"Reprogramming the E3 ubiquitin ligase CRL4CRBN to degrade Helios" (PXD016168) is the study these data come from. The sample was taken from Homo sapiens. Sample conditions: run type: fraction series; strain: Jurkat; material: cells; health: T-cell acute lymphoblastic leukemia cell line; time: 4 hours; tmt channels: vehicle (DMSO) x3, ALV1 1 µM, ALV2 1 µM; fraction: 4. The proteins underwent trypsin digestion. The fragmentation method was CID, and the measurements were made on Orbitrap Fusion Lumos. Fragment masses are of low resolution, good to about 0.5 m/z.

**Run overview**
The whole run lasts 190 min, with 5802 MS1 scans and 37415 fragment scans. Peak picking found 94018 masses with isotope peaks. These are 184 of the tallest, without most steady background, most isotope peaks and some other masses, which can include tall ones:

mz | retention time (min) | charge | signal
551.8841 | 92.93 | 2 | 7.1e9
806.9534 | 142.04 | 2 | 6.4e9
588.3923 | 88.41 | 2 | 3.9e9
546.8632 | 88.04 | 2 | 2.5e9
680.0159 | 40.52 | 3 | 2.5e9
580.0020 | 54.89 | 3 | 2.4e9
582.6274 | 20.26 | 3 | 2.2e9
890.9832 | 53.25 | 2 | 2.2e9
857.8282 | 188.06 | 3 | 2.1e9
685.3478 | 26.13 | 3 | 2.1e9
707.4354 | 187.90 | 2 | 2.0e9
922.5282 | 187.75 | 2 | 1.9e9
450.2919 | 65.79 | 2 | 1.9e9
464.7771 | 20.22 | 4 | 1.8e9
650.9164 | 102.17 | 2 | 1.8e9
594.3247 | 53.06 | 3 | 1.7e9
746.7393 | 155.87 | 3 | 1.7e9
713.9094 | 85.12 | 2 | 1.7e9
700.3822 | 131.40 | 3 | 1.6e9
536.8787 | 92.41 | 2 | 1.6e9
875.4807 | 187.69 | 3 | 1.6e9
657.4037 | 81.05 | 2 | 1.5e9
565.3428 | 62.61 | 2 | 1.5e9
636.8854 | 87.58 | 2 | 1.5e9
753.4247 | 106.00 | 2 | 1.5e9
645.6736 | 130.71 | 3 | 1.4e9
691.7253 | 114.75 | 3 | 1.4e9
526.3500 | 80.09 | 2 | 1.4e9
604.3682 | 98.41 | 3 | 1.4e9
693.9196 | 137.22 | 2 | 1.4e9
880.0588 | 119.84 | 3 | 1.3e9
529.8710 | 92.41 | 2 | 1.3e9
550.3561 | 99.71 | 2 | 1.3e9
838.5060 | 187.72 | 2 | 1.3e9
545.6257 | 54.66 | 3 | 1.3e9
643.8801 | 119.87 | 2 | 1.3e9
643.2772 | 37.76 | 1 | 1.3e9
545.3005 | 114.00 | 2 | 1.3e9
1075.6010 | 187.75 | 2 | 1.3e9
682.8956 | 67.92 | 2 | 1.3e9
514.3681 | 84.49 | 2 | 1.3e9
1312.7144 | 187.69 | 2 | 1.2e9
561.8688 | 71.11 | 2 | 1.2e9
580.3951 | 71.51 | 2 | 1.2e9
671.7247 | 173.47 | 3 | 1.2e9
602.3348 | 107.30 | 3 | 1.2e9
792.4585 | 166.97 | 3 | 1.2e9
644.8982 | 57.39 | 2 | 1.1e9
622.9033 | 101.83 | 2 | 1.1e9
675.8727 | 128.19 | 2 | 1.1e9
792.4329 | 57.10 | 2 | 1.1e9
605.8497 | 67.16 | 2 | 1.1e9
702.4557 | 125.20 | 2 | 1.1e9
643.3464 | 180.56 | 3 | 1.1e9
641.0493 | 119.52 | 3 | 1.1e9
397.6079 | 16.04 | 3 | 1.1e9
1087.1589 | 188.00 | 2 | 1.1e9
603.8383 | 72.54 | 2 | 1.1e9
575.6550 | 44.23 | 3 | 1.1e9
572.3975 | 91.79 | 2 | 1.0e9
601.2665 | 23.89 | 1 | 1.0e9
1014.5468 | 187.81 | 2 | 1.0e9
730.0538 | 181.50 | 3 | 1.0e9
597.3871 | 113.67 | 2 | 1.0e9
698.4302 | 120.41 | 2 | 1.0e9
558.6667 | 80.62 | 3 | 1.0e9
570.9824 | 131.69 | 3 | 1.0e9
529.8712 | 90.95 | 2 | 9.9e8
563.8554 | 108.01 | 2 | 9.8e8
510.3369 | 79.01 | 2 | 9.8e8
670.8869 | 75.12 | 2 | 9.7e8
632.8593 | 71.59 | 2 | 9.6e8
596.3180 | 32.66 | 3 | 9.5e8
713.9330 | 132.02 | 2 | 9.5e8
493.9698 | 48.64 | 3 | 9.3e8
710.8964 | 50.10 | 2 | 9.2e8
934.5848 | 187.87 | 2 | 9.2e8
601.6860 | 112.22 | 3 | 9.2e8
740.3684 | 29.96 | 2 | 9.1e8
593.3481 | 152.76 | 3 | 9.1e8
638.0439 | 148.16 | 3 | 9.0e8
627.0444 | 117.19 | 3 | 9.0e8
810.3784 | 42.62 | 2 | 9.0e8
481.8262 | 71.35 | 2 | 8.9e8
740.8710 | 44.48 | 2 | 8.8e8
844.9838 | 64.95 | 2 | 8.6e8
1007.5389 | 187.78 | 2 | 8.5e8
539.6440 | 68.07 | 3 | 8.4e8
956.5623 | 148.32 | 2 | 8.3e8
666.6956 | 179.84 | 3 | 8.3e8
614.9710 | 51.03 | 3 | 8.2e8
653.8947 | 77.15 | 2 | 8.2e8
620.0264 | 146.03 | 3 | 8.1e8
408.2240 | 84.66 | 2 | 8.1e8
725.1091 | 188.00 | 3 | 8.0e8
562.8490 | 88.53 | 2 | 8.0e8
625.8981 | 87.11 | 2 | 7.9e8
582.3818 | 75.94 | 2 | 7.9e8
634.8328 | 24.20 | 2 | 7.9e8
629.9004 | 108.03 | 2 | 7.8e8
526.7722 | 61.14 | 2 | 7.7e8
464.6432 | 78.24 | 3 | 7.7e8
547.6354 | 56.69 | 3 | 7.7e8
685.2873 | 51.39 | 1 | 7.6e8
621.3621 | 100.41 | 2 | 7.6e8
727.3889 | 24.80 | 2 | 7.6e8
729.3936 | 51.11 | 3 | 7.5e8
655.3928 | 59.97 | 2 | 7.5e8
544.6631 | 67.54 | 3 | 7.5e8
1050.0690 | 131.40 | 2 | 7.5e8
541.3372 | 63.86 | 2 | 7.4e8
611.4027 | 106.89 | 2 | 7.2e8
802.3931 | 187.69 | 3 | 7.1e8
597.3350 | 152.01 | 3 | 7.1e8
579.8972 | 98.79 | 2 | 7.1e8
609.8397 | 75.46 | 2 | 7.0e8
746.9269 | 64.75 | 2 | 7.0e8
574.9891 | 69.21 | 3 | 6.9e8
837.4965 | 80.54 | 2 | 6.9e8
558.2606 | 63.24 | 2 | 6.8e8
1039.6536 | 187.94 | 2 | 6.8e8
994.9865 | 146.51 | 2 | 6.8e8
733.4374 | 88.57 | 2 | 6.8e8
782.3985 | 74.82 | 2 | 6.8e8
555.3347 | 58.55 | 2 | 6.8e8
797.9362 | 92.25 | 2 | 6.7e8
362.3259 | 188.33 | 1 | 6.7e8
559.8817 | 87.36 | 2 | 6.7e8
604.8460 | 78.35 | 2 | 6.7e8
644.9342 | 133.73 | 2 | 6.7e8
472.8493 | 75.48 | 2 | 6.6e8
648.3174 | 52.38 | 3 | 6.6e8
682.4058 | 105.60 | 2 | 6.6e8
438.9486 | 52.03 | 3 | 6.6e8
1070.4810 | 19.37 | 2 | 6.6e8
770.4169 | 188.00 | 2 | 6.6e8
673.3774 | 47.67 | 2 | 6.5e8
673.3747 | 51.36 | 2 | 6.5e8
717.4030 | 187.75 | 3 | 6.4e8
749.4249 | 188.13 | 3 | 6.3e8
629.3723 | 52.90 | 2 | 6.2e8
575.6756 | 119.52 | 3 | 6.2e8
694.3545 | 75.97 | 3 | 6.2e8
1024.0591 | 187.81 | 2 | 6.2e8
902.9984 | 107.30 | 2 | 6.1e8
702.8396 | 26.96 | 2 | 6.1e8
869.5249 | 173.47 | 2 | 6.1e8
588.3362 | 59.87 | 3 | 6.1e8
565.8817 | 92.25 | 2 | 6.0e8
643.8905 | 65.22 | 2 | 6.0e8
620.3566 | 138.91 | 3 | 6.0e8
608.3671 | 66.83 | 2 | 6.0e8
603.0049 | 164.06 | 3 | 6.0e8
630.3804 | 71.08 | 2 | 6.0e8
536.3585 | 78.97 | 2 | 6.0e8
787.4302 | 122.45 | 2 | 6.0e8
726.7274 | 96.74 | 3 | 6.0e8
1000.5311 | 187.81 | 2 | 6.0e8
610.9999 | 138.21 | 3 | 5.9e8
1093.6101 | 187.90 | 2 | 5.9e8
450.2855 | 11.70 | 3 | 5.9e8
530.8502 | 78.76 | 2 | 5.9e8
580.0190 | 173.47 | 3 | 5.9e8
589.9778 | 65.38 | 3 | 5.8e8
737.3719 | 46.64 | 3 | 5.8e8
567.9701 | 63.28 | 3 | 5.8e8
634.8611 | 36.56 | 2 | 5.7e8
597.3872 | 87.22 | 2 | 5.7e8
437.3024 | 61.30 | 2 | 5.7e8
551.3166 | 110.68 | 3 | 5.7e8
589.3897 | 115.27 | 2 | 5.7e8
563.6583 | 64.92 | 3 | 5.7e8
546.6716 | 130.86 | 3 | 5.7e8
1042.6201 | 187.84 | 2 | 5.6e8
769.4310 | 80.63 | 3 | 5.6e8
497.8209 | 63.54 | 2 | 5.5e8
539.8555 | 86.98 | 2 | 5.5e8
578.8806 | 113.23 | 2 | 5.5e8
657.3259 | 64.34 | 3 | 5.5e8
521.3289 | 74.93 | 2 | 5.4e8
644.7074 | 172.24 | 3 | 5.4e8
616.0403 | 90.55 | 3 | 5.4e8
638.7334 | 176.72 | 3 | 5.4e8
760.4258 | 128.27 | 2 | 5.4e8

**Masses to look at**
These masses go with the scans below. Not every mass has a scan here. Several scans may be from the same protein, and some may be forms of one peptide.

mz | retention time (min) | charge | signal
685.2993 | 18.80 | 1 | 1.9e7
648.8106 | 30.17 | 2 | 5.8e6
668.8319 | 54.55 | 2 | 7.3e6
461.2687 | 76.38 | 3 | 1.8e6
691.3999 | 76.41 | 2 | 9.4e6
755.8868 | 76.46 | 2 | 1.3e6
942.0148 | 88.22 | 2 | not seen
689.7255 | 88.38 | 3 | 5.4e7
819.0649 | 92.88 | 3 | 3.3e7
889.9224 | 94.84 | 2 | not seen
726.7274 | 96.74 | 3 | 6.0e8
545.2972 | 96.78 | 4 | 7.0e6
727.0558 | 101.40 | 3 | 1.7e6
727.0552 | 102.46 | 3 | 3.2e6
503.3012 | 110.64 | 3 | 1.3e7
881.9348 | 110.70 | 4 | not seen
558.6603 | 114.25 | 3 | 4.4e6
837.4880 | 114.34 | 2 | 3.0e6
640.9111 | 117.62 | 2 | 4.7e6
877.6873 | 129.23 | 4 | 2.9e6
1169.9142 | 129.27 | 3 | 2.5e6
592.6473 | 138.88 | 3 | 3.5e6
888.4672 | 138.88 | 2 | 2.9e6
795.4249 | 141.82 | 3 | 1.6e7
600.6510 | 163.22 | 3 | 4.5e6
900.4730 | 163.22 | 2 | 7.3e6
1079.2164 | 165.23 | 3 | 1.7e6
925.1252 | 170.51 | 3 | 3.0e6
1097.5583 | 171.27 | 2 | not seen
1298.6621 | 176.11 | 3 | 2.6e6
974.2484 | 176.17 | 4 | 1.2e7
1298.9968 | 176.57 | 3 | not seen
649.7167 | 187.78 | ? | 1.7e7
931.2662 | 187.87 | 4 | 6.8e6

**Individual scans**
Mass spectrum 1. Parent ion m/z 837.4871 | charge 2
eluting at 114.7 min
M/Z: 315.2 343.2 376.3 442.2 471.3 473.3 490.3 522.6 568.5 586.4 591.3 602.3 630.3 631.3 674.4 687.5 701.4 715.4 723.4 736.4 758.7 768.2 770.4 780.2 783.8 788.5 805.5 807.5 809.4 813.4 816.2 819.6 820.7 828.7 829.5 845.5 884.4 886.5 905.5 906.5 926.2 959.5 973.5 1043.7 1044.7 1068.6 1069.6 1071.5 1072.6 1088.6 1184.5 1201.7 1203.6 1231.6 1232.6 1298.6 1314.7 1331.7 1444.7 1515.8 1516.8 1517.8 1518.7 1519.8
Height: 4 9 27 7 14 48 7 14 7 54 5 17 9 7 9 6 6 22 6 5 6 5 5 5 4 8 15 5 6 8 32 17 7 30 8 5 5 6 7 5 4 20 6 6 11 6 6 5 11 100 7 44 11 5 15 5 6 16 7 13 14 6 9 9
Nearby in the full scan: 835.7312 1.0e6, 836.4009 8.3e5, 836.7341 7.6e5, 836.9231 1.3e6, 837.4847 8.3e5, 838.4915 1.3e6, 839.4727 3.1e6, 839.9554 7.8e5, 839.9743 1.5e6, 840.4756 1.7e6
Potential peptides: {"[TMT6plex]-IQMINGSDLPK[TMT6plex]": "99%"}
Source protein: Protein LTV1 homolog (LTV1, Q96GA3)
Peak annotations: a1 315.2, b1 343.2, y1 376.3, b2 471.3, y2 473.3, y3-H2O 568.5, y3 586.4, b3 602.3, a4 687.5, y4 701.4, b4 715.4, y5-H2O 770.4, y5 788.5, p-H2O++ 828.7, y6 845.5, b6 886.5, y7 959.5, b7 973.5, b8-NH3 1071.5, y8 1072.6, b8 1088.6, b9 1201.7, y9 1203.6, b10 1298.6, y10-NH3 1314.7, y10 1331.7

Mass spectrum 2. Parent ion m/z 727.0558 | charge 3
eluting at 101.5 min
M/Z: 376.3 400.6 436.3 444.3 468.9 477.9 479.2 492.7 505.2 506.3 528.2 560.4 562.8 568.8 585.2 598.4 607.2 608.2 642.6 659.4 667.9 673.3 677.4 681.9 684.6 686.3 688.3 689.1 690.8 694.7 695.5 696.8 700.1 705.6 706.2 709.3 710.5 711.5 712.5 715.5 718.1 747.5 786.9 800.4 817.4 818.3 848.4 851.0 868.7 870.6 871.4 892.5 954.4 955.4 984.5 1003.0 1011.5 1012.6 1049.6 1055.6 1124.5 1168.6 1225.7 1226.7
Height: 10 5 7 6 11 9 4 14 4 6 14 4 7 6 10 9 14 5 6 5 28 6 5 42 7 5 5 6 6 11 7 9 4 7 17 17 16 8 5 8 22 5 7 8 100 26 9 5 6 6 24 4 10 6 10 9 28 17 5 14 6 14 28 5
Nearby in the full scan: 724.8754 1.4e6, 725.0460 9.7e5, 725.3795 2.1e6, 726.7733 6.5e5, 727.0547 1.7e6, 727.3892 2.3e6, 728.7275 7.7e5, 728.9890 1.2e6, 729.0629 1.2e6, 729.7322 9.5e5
Potential peptides: {"[TMT6plex]-VN[Deamidated]IEGGAIALGHPLGASGC[Carbamidomethyl]R": "95%"}
Source protein: Acetyl-CoA acetyltransferase, cytosolic (ACAT2, Q9BWD1)
Peak annotations: b2 444.3, y9++ 477.9, y10++ 506.3, b9++ 528.2, y11++ 562.8, b10++ 585.2, y12++ 598.4, y6 607.2, y6 iso1 608.2, b12++ 681.9, b4 686.3, y16++ 747.5, b14++ 786.9, y8 817.4, y8 iso1 818.3, b16++ 851.0, b7 871.4, y9 954.4, y9 iso1 955.4, b8 984.5, b19++ 1003.0, y10 1011.5, y10 iso1 1012.6, b9 1055.6, y11 1124.5, b10 1168.6, b11 1225.7, b11 iso1 1226.7

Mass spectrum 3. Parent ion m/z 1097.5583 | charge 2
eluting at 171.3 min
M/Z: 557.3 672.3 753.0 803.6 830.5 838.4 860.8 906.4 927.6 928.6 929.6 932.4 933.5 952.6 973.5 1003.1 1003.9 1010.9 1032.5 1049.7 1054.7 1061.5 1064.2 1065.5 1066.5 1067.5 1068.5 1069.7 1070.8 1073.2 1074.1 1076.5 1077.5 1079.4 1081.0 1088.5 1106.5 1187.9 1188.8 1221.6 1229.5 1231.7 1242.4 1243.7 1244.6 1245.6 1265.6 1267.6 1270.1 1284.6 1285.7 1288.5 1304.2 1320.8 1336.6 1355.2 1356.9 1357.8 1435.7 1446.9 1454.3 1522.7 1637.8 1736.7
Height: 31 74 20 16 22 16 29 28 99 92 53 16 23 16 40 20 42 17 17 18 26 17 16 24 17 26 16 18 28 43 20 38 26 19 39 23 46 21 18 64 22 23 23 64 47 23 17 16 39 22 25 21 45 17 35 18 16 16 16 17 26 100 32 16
Potential peptides: {"[TMT6plex]-DLVDSVDDAEGLYVAVER": "90%"}
Source protein: Beclin 1-associated autophagy-related key regulator (ATG14, Q6ZNE5)
Peak annotations: b3 557.3, b4 672.3, a6 830.5, y8 906.4, b7 973.5, b8 1088.5, y10 1106.5, y11 1221.6, b10 1288.5, y12 1336.6, y13 1435.7, y14 1522.7, y15 1637.8, y16 1736.7

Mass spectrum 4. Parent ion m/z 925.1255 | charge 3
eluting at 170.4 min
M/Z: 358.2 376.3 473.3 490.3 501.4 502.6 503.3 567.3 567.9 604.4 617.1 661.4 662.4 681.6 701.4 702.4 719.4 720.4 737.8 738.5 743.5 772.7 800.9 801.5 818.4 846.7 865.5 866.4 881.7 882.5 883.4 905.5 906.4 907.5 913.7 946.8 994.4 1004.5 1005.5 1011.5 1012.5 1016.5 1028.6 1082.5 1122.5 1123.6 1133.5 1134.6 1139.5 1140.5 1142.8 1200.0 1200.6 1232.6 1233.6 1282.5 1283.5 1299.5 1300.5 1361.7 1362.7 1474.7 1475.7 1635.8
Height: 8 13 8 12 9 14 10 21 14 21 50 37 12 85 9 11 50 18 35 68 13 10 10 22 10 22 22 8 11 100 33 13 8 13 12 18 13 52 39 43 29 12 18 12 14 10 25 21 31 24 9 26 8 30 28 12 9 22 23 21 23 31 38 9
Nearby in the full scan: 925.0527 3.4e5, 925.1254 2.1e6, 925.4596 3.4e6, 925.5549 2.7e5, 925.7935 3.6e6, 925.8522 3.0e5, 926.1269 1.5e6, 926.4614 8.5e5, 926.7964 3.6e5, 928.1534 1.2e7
Potential peptides: {"[TMT6plex]-SIAC[Carbamidomethyl]PFVEVEIC[Carbamidomethyl]GAEYDNNK[TMT6plex]": "99%"}
Source protein: 1-phosphatidylinositol 4,5-bisphosphate phosphodiesterase gamma-2 (PLCG2, P16885)
Peak annotations: y1-H2O 358.2, y1 376.3, a3 or y2-NH3 473.3, y2 490.3, b3 501.4, y3 604.4, b4 661.4, b4 iso1 662.4, b10++ 681.6, y4-H2O 701.4, y4-NH3 702.4, y4 719.4, y4 iso1 720.4, b11++ 737.8, b13++ 846.7, y5-NH3 865.5, y5-NH3 iso1 866.4, y5 882.5, y5 iso1 883.4, b6 905.5, b6 iso1 906.4, b15++ 946.8, y6-NH3 994.4, b7 1004.5, b7 iso1 1005.5, y6 1011.5, y6 iso1 1012.5, y7 1082.5, y8-NH3 1122.5, y8-NH3 iso1 1123.6, b8 1133.5, b8 iso1 1134.6, y8 1139.5, y8 iso1 1140.5, b18++ 1142.8, b9 1232.6, b9 iso1 1233.6, y9-NH3 1282.5, y9-NH3 iso1 1283.5, y9 1299.5, b10 1361.7, b11 1474.7

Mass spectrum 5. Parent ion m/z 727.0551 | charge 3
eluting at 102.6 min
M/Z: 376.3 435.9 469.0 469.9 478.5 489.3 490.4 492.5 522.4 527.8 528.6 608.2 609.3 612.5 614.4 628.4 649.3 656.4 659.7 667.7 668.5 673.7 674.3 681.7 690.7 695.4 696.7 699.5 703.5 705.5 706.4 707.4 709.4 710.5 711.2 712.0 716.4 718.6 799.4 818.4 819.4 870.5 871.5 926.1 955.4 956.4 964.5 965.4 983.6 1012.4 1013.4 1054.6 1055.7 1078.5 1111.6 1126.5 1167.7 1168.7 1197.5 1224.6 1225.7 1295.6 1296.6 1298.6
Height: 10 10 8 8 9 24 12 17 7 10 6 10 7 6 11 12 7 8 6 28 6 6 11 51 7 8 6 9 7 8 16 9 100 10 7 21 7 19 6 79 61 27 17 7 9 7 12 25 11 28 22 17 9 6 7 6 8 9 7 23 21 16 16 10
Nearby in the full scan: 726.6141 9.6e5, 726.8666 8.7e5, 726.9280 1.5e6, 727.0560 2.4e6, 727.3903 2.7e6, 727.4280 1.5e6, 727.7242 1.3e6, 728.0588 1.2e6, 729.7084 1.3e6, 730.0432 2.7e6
Potential peptides: {"[TMT6plex]-VNIEGGAIALGHPLGASGC[Carbamidomethyl]R[Deamidated]": "35%"}
Source protein: Acetyl-CoA acetyltransferase, cytosolic (ACAT2, Q9BWD1), if the peptide is right
Peak annotations: b7++ 435.9, b8++ 492.5, b9++ 527.8, y6 608.2, b12++ 681.7, b6 799.4, y8 818.4, b7 870.5, b7 iso1 871.5, y19++ 926.1, y9 955.4, b8 983.6, y10 1012.4, y10 iso1 1013.4, b9 1054.6, b9 iso1 1055.7, b10 1167.7, b11 1224.6, b11 iso1 1225.7

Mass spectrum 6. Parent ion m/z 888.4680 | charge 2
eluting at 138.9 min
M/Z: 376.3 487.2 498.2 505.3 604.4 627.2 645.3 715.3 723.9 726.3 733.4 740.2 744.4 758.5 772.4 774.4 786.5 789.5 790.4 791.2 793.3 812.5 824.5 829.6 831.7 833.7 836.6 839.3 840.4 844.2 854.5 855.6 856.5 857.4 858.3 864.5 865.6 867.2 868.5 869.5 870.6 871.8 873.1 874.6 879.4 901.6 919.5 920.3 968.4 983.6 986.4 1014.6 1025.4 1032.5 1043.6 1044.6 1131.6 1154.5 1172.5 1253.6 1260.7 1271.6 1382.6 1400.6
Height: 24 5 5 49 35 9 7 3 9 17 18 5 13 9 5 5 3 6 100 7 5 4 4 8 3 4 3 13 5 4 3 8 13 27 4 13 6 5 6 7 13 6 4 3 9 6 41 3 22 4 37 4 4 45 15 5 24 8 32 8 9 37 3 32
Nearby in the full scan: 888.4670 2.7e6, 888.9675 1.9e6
Potential peptides: {"EVTWEVLEGEVEK[TMT6plex]": "99%"}
Source protein: Lupus La protein (SSB, P05455)
Peak annotations: y1 376.3, y2-H2O 487.2, b4-H2O 498.2, y2 505.3, y3 604.4, b5-H2O 627.2, b5 645.3, y10++ 723.9, b6-H2O 726.3, y4 733.4, b6 744.4, y5-H2O 772.4, y11++ 774.4, y5 790.4, y5 iso1 791.2, b7-H2O 839.3, b7-H2O iso1 840.4, b7 857.4, b7 iso1 858.3, p-H2O++ 879.4, y6-H2O 901.6, y6 919.5, b8-H2O 968.4, b8 986.4, y7-H2O 1014.6, b9-H2O 1025.4, y7 1032.5, b9 1043.6, b9 iso1 1044.6, y8 1131.6, b10-H2O 1154.5, b10 1172.5, b11-H2O 1253.6, y9 1260.7, b11 1271.6, b12-H2O 1382.6, b12 1400.6

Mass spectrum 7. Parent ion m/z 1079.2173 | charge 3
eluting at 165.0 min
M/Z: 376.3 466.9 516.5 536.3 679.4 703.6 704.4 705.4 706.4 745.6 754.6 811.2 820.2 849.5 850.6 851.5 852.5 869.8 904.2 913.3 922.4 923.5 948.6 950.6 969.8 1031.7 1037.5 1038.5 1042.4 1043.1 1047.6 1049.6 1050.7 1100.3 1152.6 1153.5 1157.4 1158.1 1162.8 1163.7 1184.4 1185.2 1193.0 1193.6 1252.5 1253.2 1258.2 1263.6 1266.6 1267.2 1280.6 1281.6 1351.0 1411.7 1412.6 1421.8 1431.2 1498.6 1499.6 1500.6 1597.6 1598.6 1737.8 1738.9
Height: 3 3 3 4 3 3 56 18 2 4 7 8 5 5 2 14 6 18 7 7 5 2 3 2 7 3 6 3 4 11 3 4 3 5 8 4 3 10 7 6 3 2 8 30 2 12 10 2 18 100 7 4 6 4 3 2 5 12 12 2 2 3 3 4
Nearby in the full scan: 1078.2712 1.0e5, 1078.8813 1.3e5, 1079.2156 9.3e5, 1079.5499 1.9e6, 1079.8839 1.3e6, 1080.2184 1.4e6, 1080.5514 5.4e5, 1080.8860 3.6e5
Potential peptides: {"[TMT6plex]-HQALGITVLGSNSMVSMQDDAFPAC[Carbamidomethyl]K[TMT6plex]": "99%"}
Source protein: Microtubule-associated protein 1S (MAP1S, Q66K74)
Peak annotations: y1 376.3, y2 536.3, b4 679.4, y4 704.4, y4 iso1 705.4, b13++ 754.6, b6 849.5, b6 iso1 850.6, y5 851.5, y5 iso1 852.5, b15++ 869.8, y6 922.4, y6 iso1 923.5, b7 950.6, b8-H2O 1031.7, b8 1049.6, b8 iso1 1050.7, b19++ 1100.3, y8 1152.6, y8 iso1 1153.5, b9 1162.8, b9 iso1 1163.7, b21++ 1193.0, b22++ 1266.6, y9 1280.6, y9 iso1 1281.6, y10 1411.7, y10 iso1 1412.6, b25-H2O++ 1421.8, y11 1498.6, y11 iso1 1499.6, y12 1597.6, y12 iso1 1598.6, b15 1737.8, b15 iso1 1738.9

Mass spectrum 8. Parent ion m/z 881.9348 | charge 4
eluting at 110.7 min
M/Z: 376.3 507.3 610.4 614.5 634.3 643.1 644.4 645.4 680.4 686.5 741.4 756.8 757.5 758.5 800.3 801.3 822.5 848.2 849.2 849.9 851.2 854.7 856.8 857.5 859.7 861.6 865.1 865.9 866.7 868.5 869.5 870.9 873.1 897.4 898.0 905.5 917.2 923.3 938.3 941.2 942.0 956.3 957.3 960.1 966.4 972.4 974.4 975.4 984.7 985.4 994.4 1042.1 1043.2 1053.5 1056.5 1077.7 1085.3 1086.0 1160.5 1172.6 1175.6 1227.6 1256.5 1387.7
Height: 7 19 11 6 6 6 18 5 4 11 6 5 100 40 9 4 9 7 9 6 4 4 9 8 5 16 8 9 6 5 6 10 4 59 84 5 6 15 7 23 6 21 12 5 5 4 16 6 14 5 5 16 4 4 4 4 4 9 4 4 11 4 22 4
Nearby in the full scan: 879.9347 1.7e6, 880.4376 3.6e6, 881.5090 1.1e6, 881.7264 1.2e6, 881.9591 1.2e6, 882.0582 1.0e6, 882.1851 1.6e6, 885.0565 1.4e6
Potential peptides: {"[TMT6plex]-DSLVLPPTQSSSDSSPPEVSGPSSSQM[Oxidation]SMK[TMT6plex] selected as M+1": "70%", "[TMT6plex]-DSLVLPPTQSSSDSSPPEVSGPSSSQMSM[Oxidation]K[TMT6plex] selected as M+1": "30%"}
Localization is not certain.
Source protein: Zinc finger CCCH domain-containing protein 11A (ZC3H11A, O75152) (or a close relative)
Peak annotations, assuming the first: y1 376.3, y2 507.3, y9++ 614.5, b4 644.4, b4 iso1 645.4, y11++ 686.5, y4 741.4, b5 757.5, b5 iso1 758.5, y13++ 800.3, b14++ 822.5, y14++ 849.2, b6 854.7, b15++ 865.9, y5 869.5, y15++ 897.4, b16-H2O++ 905.5, y16++ 941.2, y6 956.3, y6 iso1 957.3, y17++ 984.7, y18++ 1042.1, y21++ 1172.6, y9 1227.6

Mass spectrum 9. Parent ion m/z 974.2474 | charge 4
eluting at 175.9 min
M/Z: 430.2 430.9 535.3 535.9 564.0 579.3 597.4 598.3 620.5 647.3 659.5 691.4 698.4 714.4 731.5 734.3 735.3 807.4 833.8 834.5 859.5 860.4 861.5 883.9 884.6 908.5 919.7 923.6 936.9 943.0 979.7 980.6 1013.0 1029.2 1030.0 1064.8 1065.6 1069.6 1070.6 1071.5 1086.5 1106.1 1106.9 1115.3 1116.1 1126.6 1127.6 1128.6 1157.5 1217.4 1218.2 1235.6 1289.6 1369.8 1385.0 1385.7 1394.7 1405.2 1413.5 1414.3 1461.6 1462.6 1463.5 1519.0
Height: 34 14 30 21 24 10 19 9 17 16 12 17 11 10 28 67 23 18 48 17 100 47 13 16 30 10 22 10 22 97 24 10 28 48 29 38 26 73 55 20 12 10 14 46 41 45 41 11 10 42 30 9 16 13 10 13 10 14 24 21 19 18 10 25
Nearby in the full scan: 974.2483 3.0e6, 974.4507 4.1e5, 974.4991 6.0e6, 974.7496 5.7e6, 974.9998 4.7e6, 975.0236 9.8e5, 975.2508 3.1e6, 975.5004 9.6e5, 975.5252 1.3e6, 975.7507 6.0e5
Potential peptides: {"[TMT6plex]-C[Carbamidomethyl]GEASPPSAAC[Carbamidomethyl]GSPASQLVATPSLELGPIPAGEEK[TMT6plex]": "90%"}
Source protein: Microtubule-associated protein 1S (MAP1S, Q66K74)
Peak annotations: y6++ 430.2, y8++ 535.3, y9++ 564.0, y10++ 620.5, b4 647.3, y4 691.4, b5 734.3, b5 iso1 735.3, y14++ 833.8, y6 859.5, y6 iso1 860.4, y16++ 919.7, b18++ 979.7, b19++ 1029.2, b20++ 1064.8, y8 1069.6, y8 iso1 1070.6, b9 1086.5, b21-H2O++ 1106.1, b21++ 1115.3, y9 1126.6, b10 1157.5, y22++ 1217.4, y24++ or a11 1289.6, b26++ 1385.0, y26++ 1405.2, b27++ 1413.5, b13 1461.6, b13 iso1 1462.6

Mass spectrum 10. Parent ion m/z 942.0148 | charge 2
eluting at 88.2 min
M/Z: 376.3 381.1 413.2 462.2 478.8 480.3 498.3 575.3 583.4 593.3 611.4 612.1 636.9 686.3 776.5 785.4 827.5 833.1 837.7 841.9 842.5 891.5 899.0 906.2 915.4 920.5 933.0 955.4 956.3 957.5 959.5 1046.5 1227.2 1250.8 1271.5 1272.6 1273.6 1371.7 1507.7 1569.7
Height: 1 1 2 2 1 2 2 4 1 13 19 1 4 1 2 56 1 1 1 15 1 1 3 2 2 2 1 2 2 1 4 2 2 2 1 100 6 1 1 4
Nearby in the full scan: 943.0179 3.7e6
Potential peptides: {"TVLPTVPESPEEEVK[TMT6plex]": "99%"}
Source protein: Zinc finger CCCH domain-containing protein 11A (ZC3H11A, O75152)
Peak annotations: y1 376.3, b6-H2O 593.3, b6 611.4, y9++ 636.9, y12-H2O++ 776.5, y12++ 785.4, y13++ 841.9, y6 959.5, y7 1046.5, y9 1272.6, y9 iso1 1273.6, b14 1507.7, y12 1569.7

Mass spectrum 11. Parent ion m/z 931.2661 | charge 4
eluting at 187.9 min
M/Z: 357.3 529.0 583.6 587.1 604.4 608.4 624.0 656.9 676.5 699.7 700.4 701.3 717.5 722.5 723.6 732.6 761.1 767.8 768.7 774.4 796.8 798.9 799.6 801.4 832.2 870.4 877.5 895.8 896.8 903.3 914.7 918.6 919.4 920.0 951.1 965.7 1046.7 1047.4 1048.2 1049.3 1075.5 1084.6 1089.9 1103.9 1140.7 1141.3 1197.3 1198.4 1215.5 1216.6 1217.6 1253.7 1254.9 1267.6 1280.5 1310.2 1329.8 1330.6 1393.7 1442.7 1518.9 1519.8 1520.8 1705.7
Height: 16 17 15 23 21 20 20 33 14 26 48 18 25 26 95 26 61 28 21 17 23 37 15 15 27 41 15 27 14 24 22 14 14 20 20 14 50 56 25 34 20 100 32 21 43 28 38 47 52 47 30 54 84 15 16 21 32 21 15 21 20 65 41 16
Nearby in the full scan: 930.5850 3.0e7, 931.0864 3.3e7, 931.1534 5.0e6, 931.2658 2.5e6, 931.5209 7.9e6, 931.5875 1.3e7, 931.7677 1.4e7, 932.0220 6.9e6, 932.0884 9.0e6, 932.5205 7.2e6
Potential peptides: {"[TMT6plex]-LNLIHSEISNLAGFEVEAIINPTNADIDLK[TMT6plex]": "90%"}
Source protein: Isoform 2 of Core histone macro-H2A.1 (MACROH2A1, O75367-1)
Peak annotations: y3 604.4, y9++ 608.4, y4 717.5, b11++ 732.6, b12++ 767.8, b13++ 796.8, y5 832.2, b14++ 870.4, y6 903.3, b18-NH3++ or b18-H2O++ 1075.5, b19++ 1140.7, b20++ 1197.3, y9 1215.5, y9 iso1 1216.6, y10 1329.8, y11 1442.7

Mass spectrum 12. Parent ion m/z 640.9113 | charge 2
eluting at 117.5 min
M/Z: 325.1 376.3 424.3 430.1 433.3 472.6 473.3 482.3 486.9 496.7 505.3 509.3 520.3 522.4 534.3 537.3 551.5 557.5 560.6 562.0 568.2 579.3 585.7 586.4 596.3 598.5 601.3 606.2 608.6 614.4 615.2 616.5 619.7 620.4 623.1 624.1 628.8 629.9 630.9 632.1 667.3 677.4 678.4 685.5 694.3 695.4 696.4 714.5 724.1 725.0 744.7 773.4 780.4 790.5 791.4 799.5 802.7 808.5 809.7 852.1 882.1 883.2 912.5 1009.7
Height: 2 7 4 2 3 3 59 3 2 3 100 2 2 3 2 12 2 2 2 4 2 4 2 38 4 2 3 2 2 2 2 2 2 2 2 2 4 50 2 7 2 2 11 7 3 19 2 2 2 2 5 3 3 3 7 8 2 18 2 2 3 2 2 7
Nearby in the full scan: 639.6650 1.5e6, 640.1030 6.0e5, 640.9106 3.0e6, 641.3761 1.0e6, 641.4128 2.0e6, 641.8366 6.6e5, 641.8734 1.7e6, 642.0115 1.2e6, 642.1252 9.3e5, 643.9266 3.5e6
Potential peptides: {"TGIPLNVLPK[TMT6plex]": "99%"}
Source protein: Protein LTV1 homolog (LTV1, Q96GA3)
Peak annotations: y1 376.3, y2 473.3, b5 482.3, y7++ 505.3, b6-NH3 579.3, y3 586.4, b6 596.3, b7-NH3 678.4, y4 685.5, b7 695.4, b7 iso1 696.4, b8-H2O 790.5, b8-NH3 791.4, y5 799.5, b8 808.5, y7 1009.7

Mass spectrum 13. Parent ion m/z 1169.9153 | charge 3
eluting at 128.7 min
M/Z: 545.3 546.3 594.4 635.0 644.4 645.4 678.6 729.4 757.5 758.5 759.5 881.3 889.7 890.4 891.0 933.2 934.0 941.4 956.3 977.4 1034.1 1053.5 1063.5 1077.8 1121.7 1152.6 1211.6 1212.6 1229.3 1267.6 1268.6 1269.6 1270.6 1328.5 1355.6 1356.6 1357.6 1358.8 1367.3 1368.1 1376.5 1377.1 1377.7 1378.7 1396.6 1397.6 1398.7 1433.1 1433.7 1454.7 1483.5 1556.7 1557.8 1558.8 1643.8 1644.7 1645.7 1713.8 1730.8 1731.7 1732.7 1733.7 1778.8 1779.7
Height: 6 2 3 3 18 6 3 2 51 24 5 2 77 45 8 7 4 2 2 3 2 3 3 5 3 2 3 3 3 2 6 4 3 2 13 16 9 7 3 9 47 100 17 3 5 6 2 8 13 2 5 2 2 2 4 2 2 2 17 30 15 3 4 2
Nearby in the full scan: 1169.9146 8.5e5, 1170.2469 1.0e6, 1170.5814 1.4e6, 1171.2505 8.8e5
Potential peptides: {"[TMT6plex]-DSLVLPPTQSSSDSSPPEVSGPSSSQMSMK[TMT6plex]": "90%"}
Source protein: Zinc finger CCCH domain-containing protein 11A (ZC3H11A, O75152) (or a close relative)
Peak annotations: b3 545.3, b3 iso1 546.3, y3 594.4, b4 644.4, b4 iso1 645.4, b5 757.5, b5 iso1 758.5, y15++ 889.7, y18++ 1034.1, y9 1211.6, y9 iso1 1212.6, y10 1268.6, y10 iso1 1269.6, y11 1355.6, y25-NH3++ 1368.1, y25++ 1376.5, y26++ 1433.1, y12 1454.7, b13 1556.7, b29-H2O++ 1557.8, b14 1643.8, b14 iso1 1644.7, b15 1730.8

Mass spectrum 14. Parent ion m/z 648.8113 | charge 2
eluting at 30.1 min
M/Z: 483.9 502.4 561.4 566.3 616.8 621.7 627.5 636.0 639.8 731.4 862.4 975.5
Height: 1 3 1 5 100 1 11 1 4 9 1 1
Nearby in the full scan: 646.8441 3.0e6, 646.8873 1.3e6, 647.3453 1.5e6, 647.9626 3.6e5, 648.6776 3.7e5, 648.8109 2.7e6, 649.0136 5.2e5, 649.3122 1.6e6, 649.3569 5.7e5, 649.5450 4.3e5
Potential peptides: {"[TMT6plex]-GEAEDMLM[Oxidation]R": "98%"}
Source protein: 1-phosphatidylinositol 4,5-bisphosphate phosphodiesterase gamma-2 (PLCG2, P16885)
Peak annotations: y4 566.3, p-H2O++ 639.8, b5 731.4, b6 862.4, b7 975.5

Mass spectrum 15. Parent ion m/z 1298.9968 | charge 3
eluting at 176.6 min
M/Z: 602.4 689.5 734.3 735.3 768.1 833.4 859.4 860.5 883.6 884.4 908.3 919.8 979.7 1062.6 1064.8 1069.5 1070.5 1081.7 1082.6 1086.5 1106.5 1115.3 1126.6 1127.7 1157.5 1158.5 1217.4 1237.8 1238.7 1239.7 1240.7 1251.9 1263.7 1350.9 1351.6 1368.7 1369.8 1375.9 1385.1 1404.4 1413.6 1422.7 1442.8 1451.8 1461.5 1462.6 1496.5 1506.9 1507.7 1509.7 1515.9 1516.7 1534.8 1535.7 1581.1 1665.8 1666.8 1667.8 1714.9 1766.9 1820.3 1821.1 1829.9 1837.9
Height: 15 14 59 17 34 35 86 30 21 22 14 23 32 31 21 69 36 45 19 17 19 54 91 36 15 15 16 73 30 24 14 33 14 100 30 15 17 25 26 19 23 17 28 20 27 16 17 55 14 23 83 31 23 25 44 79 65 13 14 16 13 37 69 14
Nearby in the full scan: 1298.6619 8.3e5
Potential peptides: {"[TMT6plex]-C[Carbamidomethyl]GEASPPSAAC[Carbamidomethyl]GSPASQLVATPSLELGPIPAGEEK[TMT6plex] selected as M+1": "90%"}
Source protein: Microtubule-associated protein 1S (MAP1S, Q66K74)
Peak annotations: b5 734.3, b5 iso1 735.3, y14++ 833.4, y6 859.4, y6 iso1 860.5, b18++ 979.7, b20++ 1064.8, y8 1069.5, y8 iso1 1070.5, b9 1086.5, b21++ 1115.3, y9 1126.6, y9 iso1 1127.7, b10 1157.5, y22++ 1217.4, b24++ 1263.7, y11 1368.7, b26++ 1385.1, b27++ 1413.6, b13 or b28++ 1461.5, y30++ 1581.1, y14 1665.8, y14 iso1 1666.8, y15 1766.9, y16 1837.9

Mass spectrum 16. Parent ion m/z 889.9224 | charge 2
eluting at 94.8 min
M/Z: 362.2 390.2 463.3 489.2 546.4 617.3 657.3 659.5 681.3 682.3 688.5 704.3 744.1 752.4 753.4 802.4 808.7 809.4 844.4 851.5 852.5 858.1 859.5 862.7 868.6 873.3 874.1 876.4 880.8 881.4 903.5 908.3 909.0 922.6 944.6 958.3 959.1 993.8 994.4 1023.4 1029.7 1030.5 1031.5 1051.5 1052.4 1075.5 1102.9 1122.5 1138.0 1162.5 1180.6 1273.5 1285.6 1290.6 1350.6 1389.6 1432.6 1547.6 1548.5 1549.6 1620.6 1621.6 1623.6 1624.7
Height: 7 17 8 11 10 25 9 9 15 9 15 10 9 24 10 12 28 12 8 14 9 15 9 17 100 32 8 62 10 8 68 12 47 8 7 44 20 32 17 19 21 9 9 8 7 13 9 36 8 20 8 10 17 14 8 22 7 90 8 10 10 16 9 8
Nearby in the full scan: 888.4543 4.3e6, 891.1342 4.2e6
Potential peptides: {"[TMT6plex]-C[Carbamidomethyl]VQSGDFVYFDGR": "99%"}
Source protein: Beclin 1-associated autophagy-related key regulator (ATG14, Q6ZNE5)
Peak annotations: a1 362.2, b1 390.2, b2 489.2, b3 617.3, y5 657.3, b4 704.3, b6 876.4, p-H2O++ 880.8, y7 903.5, b7 1023.4, y9 1075.5, b8 1122.5, y10 1162.5, y11-NH3 1273.5, b9 1285.6, y11 1290.6, y12 1389.6, b10 1432.6, b11 1547.6, b11 iso1 1548.5

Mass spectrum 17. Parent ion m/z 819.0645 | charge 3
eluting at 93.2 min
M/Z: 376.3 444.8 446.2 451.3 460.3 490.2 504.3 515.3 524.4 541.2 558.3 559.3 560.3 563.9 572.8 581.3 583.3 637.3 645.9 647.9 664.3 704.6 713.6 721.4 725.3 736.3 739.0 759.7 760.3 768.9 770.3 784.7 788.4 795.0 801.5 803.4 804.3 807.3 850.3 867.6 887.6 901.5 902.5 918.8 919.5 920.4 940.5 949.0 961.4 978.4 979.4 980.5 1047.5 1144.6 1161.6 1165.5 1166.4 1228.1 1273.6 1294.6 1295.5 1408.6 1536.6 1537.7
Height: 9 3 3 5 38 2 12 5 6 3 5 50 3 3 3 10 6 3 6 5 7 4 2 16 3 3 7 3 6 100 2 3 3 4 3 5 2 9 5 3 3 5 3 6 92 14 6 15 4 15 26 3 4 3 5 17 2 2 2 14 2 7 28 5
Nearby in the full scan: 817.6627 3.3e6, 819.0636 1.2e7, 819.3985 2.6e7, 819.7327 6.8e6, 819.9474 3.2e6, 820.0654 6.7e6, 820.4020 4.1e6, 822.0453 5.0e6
Potential peptides: {"[TMT6plex]-SEIPC[Carbamidomethyl]YWENQPTGC[Carbamidomethyl]QK[TMT6plex]": "99%"}
Source protein: Zinc finger CCCH domain-containing protein 11A (ZC3H11A, O75152) (or a close relative)
Peak annotations: y1 376.3, b2 446.2, y6++ 460.3, y2 504.3, y7++ 524.4, b3-H2O 541.2, b3 559.3, b3 iso1 560.3, y8++ 581.3, y9++ 645.9, b8++ 647.9, y3 664.3, y4 721.4, y10++ 739.0, b10++ 768.9, a5 788.4, y6-H2O 901.5, y6 919.5, y6 iso1 920.4, y13++ 949.0, b6-H2O 961.4, b6 979.4, b6 iso1 980.5, y7 1047.5, y8-NH3 1144.6, y8 1161.6, b7 1165.5, b7 iso1 1166.4, y9-NH3 1273.6, b8 1294.6, b8 iso1 1295.5, b9 1408.6, b10 1536.6, b10 iso1 1537.7

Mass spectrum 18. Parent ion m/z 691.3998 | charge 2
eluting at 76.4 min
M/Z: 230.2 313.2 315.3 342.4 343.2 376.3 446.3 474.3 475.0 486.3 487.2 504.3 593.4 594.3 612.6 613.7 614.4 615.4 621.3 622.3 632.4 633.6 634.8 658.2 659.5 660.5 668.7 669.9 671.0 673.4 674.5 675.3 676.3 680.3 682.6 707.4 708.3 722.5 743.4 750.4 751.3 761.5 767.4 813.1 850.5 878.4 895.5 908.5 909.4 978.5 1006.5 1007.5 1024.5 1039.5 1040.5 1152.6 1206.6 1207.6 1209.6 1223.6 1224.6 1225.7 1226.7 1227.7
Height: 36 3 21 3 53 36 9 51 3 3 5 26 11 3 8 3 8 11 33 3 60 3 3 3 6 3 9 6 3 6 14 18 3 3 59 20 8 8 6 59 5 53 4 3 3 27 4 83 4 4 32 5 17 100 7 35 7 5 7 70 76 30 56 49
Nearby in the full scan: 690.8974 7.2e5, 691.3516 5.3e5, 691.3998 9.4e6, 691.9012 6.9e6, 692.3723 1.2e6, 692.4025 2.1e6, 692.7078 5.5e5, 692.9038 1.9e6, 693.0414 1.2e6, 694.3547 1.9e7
Potential peptides: {"[TMT6plex]-LMFEQQK[TMT6plex]": "99%"}
Source protein: 1-phosphatidylinositol 4,5-bisphosphate phosphodiesterase gamma-2 (PLCG2, P16885)
Peak annotations: a1 315.3, b1 343.2, y1 376.3, a2 446.3, b2 474.3, y2-H2O 486.3, y2-NH3 487.2, y2 504.3, a3 593.4, y3-H2O 614.4, y3-NH3 615.4, b3 621.3, b3 iso1 622.3, y3 632.4, y3 iso1 633.6, p-H2O++ 682.6, a4 722.5, y4-H2O 743.4, b4 750.4, b4 iso1 751.3, y4 761.5, a5 850.5, b5 878.4, y5 908.5, y5 iso1 909.4, a6 978.5, b6 1006.5, b6 iso1 1007.5, y6 1039.5, y6 iso1 1040.5

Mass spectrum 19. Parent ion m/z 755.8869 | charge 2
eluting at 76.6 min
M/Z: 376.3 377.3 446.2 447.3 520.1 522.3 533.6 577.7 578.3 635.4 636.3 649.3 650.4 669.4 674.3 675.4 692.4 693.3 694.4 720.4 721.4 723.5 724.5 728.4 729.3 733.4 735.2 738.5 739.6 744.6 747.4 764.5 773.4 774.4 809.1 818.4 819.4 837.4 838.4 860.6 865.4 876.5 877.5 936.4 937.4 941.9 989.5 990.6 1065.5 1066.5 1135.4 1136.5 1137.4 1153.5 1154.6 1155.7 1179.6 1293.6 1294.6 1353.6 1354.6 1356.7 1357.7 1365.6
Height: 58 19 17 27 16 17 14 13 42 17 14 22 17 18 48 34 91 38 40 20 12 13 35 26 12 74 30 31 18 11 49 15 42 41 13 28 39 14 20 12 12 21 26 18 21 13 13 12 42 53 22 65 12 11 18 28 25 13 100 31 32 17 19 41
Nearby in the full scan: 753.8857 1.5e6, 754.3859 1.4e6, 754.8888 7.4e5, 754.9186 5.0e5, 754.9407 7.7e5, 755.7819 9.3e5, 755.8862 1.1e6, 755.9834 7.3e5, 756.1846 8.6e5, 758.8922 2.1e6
Potential peptides: not identified

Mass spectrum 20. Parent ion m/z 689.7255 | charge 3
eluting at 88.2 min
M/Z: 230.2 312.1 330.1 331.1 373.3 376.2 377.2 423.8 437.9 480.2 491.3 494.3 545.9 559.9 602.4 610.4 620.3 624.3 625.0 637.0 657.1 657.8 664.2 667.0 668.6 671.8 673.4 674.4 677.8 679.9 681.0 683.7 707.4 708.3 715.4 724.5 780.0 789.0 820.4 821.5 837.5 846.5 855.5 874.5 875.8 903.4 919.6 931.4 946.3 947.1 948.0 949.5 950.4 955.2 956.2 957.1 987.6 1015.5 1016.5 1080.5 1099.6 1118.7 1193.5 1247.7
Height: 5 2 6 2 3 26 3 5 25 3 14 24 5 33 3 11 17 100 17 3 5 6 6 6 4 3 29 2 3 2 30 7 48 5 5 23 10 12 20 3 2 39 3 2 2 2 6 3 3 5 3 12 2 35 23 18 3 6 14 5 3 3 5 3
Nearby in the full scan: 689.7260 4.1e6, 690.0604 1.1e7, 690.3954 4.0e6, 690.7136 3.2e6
Potential peptides: {"[TMT6plex]-SK[TMT6plex]AELMEISEDK[TMT6plex]": "99%"}
Source protein: Lupus La protein (SSB, P05455)
Peak annotations: b3++ 373.3, y1 376.2, y1 iso1 377.2, b4++ 437.9, y2 491.3, b5++ 494.3, b6++ 559.9, y3 620.3, b7++ 624.3, b2 674.4, b8++ 681.0, y4 707.4, y4 iso1 708.3, b9-H2O++ 715.4, b9++ 724.5, b10-H2O++ 780.0, b10++ 789.0, y5 820.4, y5 iso1 821.5, b11++ 846.5, b4 874.5, y6 949.5, y6 iso1 950.4, b5 987.6, y7 1080.5, b6 1118.7, y8 1193.5, b7 1247.7

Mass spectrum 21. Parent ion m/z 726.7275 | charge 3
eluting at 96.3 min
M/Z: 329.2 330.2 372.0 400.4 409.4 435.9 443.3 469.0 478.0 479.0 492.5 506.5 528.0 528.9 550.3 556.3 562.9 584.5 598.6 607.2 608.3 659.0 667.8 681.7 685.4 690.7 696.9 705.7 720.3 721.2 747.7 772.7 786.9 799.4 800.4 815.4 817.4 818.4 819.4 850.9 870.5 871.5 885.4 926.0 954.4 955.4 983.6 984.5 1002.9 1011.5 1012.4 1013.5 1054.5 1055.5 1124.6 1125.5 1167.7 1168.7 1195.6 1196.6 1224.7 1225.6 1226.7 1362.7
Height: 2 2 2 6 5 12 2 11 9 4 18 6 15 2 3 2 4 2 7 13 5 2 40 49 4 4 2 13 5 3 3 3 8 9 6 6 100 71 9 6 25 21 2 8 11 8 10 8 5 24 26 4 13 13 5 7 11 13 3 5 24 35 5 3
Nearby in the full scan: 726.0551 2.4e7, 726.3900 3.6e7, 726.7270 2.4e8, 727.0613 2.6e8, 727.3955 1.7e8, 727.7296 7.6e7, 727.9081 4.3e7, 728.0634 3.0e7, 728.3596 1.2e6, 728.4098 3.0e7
Compared with scan 2, the neutral mass is about 0.98 Da lighter. The peaks in common include scan 2's b14++, y6, y8, y9, y9++, y10, y11 and y11++.
Potential peptides: {"[TMT6plex]-VNIEGGAIALGHPLGASGC[Carbamidomethyl]R": "99%"}
Source protein: Acetyl-CoA acetyltransferase, cytosolic (ACAT2, Q9BWD1)
Peak annotations: b1 329.2, b7++ 435.9, b2 443.3, y9++ 478.0, b8++ 492.5, b9++ 528.0, y5 550.3, b3 556.3, y11++ 562.9, b10++ 584.5, y6 607.2, y6 iso1 608.3, b12++ 681.7, b4 685.4, y7 720.3, b14++ 786.9, b6 799.4, y8 817.4, b7 870.5, y9 954.4, y9 iso1 955.4, b8 983.6, b8 iso1 984.5, y10 1011.5, b9 1054.5, y11 1124.6, b10 1167.7, y12 1195.6, b11 1224.7, y14-NH3 1362.7

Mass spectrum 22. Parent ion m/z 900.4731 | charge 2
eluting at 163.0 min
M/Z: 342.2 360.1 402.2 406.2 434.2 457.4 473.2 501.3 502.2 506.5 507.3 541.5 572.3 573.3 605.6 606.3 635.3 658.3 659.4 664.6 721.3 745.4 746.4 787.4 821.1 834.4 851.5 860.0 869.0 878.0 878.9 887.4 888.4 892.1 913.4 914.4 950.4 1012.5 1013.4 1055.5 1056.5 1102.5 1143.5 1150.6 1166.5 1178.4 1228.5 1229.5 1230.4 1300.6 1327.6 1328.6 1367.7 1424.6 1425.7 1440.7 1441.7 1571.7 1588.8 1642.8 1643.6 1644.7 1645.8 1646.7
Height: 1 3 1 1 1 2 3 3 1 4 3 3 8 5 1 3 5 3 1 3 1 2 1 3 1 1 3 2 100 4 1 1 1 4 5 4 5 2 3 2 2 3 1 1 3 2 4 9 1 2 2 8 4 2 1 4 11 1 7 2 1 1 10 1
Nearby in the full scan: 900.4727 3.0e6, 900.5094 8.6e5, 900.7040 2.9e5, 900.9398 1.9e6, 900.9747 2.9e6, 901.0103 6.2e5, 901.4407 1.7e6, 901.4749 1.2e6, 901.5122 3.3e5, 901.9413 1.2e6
Potential peptides: {"[TMT6plex]-ATVAPEDVSEVIFGH": "99%"}
Source protein: Acetyl-CoA acetyltransferase, cytosolic (ACAT2, Q9BWD1)
Peak annotations: y3 360.1, b2 402.2, b3 501.3, y5 or b4 572.3, b7 913.4, b8 1012.5, b11 1327.6, b12 1440.7

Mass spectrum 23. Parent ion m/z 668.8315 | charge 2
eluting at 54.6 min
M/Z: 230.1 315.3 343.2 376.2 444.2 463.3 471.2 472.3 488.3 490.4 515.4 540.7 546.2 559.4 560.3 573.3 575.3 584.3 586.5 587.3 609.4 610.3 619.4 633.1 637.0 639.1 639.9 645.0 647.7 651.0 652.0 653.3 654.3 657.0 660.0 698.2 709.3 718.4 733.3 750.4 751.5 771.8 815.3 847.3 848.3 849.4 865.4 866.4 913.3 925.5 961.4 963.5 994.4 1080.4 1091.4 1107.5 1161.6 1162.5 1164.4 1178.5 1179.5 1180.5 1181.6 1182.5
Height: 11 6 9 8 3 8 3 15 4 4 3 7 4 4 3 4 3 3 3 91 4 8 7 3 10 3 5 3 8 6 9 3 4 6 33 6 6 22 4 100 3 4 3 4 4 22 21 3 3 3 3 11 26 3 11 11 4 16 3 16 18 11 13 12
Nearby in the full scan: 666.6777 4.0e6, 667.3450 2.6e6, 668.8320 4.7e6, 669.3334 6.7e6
Potential peptides: {"[TMT6plex]-IEDMMNQAR": "99%"}
Source protein: Huntingtin-interacting protein 1-related protein (HIP1R, O75146)
Peak annotations: a1 315.3, b1 343.2, a2 444.2, y4-NH3 471.2, b2 472.3, y4 488.3, a3 559.4, b3 587.3, y5 619.4, p-H2O++ 660.0, b4 718.4, y6-NH3 733.3, y6 750.4, y6 iso1 751.5, y7-H2O 847.3, y7-NH3 848.3, b5 849.4, y7 865.4, y7 iso1 866.4, b6 963.5, y8 994.4, b7 1091.4, b8 1162.5

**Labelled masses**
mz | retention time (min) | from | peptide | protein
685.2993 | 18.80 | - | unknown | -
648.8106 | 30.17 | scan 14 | [TMT6plex]-GEAEDMLM[Oxidation]R | PLCG2
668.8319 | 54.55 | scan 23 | [TMT6plex]-IEDMMNQAR | HIP1R
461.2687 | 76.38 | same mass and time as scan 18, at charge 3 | [TMT6plex]-LMFEQQK[TMT6plex] | PLCG2
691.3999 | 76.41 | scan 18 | [TMT6plex]-LMFEQQK[TMT6plex] | PLCG2
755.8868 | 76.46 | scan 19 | unknown | -
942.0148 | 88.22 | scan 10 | TVLPTVPESPEEEVK[TMT6plex] | ZC3H11A
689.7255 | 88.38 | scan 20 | [TMT6plex]-SK[TMT6plex]AELMEISEDK[TMT6plex] | SSB
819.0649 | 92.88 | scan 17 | [TMT6plex]-SEIPC[Carbamidomethyl]YWENQPTGC[Carbamidomethyl]QK[TMT6plex] | ZC3H11A (or a close relative)
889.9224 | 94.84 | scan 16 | [TMT6plex]-C[Carbamidomethyl]VQSGDFVYFDGR | ATG14
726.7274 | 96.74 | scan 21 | [TMT6plex]-VNIEGGAIALGHPLGASGC[Carbamidomethyl]R | ACAT2
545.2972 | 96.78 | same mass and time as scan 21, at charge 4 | [TMT6plex]-VNIEGGAIALGHPLGASGC[Carbamidomethyl]R | ACAT2
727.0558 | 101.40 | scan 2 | [TMT6plex]-VN[Deamidated]IEGGAIALGHPLGASGC[Carbamidomethyl]R | ACAT2
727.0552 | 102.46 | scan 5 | [TMT6plex]-VNIEGGAIALGHPLGASGC[Carbamidomethyl]R[Deamidated] (only a guess) | ACAT2, if the peptide is right
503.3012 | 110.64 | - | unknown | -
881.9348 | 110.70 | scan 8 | [TMT6plex]-DSLVLPPTQSSSDSSPPEVSGPSSSQM[Oxidation]SMK[TMT6plex] selected as M+1 (site uncertain) | ZC3H11A (or a close relative)
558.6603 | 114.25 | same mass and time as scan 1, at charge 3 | [TMT6plex]-IQMINGSDLPK[TMT6plex] | LTV1
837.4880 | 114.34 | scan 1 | [TMT6plex]-IQMINGSDLPK[TMT6plex] | LTV1
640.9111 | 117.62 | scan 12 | TGIPLNVLPK[TMT6plex] | LTV1
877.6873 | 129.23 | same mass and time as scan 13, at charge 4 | [TMT6plex]-DSLVLPPTQSSSDSSPPEVSGPSSSQMSMK[TMT6plex] | ZC3H11A (or a close relative)
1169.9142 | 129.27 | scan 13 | [TMT6plex]-DSLVLPPTQSSSDSSPPEVSGPSSSQMSMK[TMT6plex] | ZC3H11A (or a close relative)
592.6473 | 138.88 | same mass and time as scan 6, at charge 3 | EVTWEVLEGEVEK[TMT6plex] | SSB
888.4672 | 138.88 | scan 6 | EVTWEVLEGEVEK[TMT6plex] | SSB
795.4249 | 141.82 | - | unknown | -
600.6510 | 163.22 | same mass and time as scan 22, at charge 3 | [TMT6plex]-ATVAPEDVSEVIFGH | ACAT2
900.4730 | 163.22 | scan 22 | [TMT6plex]-ATVAPEDVSEVIFGH | ACAT2
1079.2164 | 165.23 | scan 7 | [TMT6plex]-HQALGITVLGSNSMVSMQDDAFPAC[Carbamidomethyl]K[TMT6plex] | MAP1S
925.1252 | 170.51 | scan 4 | [TMT6plex]-SIAC[Carbamidomethyl]PFVEVEIC[Carbamidomethyl]GAEYDNNK[TMT6plex] | PLCG2
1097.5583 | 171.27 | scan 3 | [TMT6plex]-DLVDSVDDAEGLYVAVER | ATG14
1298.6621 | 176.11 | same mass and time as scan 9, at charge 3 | [TMT6plex]-C[Carbamidomethyl]GEASPPSAAC[Carbamidomethyl]GSPASQLVATPSLELGPIPAGEEK[TMT6plex] | MAP1S
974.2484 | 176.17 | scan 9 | [TMT6plex]-C[Carbamidomethyl]GEASPPSAAC[Carbamidomethyl]GSPASQLVATPSLELGPIPAGEEK[TMT6plex] | MAP1S
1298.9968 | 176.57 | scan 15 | [TMT6plex]-C[Carbamidomethyl]GEASPPSAAC[Carbamidomethyl]GSPASQLVATPSLELGPIPAGEEK[TMT6plex] selected as M+1 | MAP1S
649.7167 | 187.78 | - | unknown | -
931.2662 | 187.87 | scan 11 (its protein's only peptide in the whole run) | [TMT6plex]-LNLIHSEISNLAGFEVEAIINPTNADIDLK[TMT6plex] | MACROH2A1 (rests on one peptide)

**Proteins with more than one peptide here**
- Scans 1 and 12: 2 peptides of Protein LTV1 homolog (LTV1, Q96GA3). These scans cover residues 382-391 and 402-412 of its 475 residues.
- Scans 2, 21 and 22: 2 peptides of Acetyl-CoA acetyltransferase, cytosolic (ACAT2, Q9BWD1). These scans cover residues 45-59 and 342-361 of its 397 residues. Scan 5 may belong here too.
- Scans 3 and 16: 2 peptides of Beclin 1-associated autophagy-related key regulator (ATG14, Q6ZNE5). These scans cover residues 25-42 and 58-70 of its 492 residues.
- Scans 4, 14 and 18: 3 peptides of 1-phosphatidylinositol 4,5-bisphosphate phosphodiesterase gamma-2 (PLCG2, P16885). These scans cover residues 209-215, 654-662 and 1079-1098 of its 1265 residues.
- Scans 6 and 20: 2 peptides of Lupus La protein (SSB, P05455). These scans cover residues 75-86 and 300-312 of its 408 residues.
- Scans 7, 9 and 15: 2 peptides of Microtubule-associated protein 1S (MAP1S, Q66K74). These scans cover residues 588-622 and 1031-1056 of its 1059 residues.
- Scans 8, 10, 13 and 17: 3 peptides of Zinc finger CCCH domain-containing protein 11A (ZC3H11A, O75152). These scans cover residues 62-77, 100-114 and 724-753 of its 810 residues. 2 of the peptides could also come from a close relative.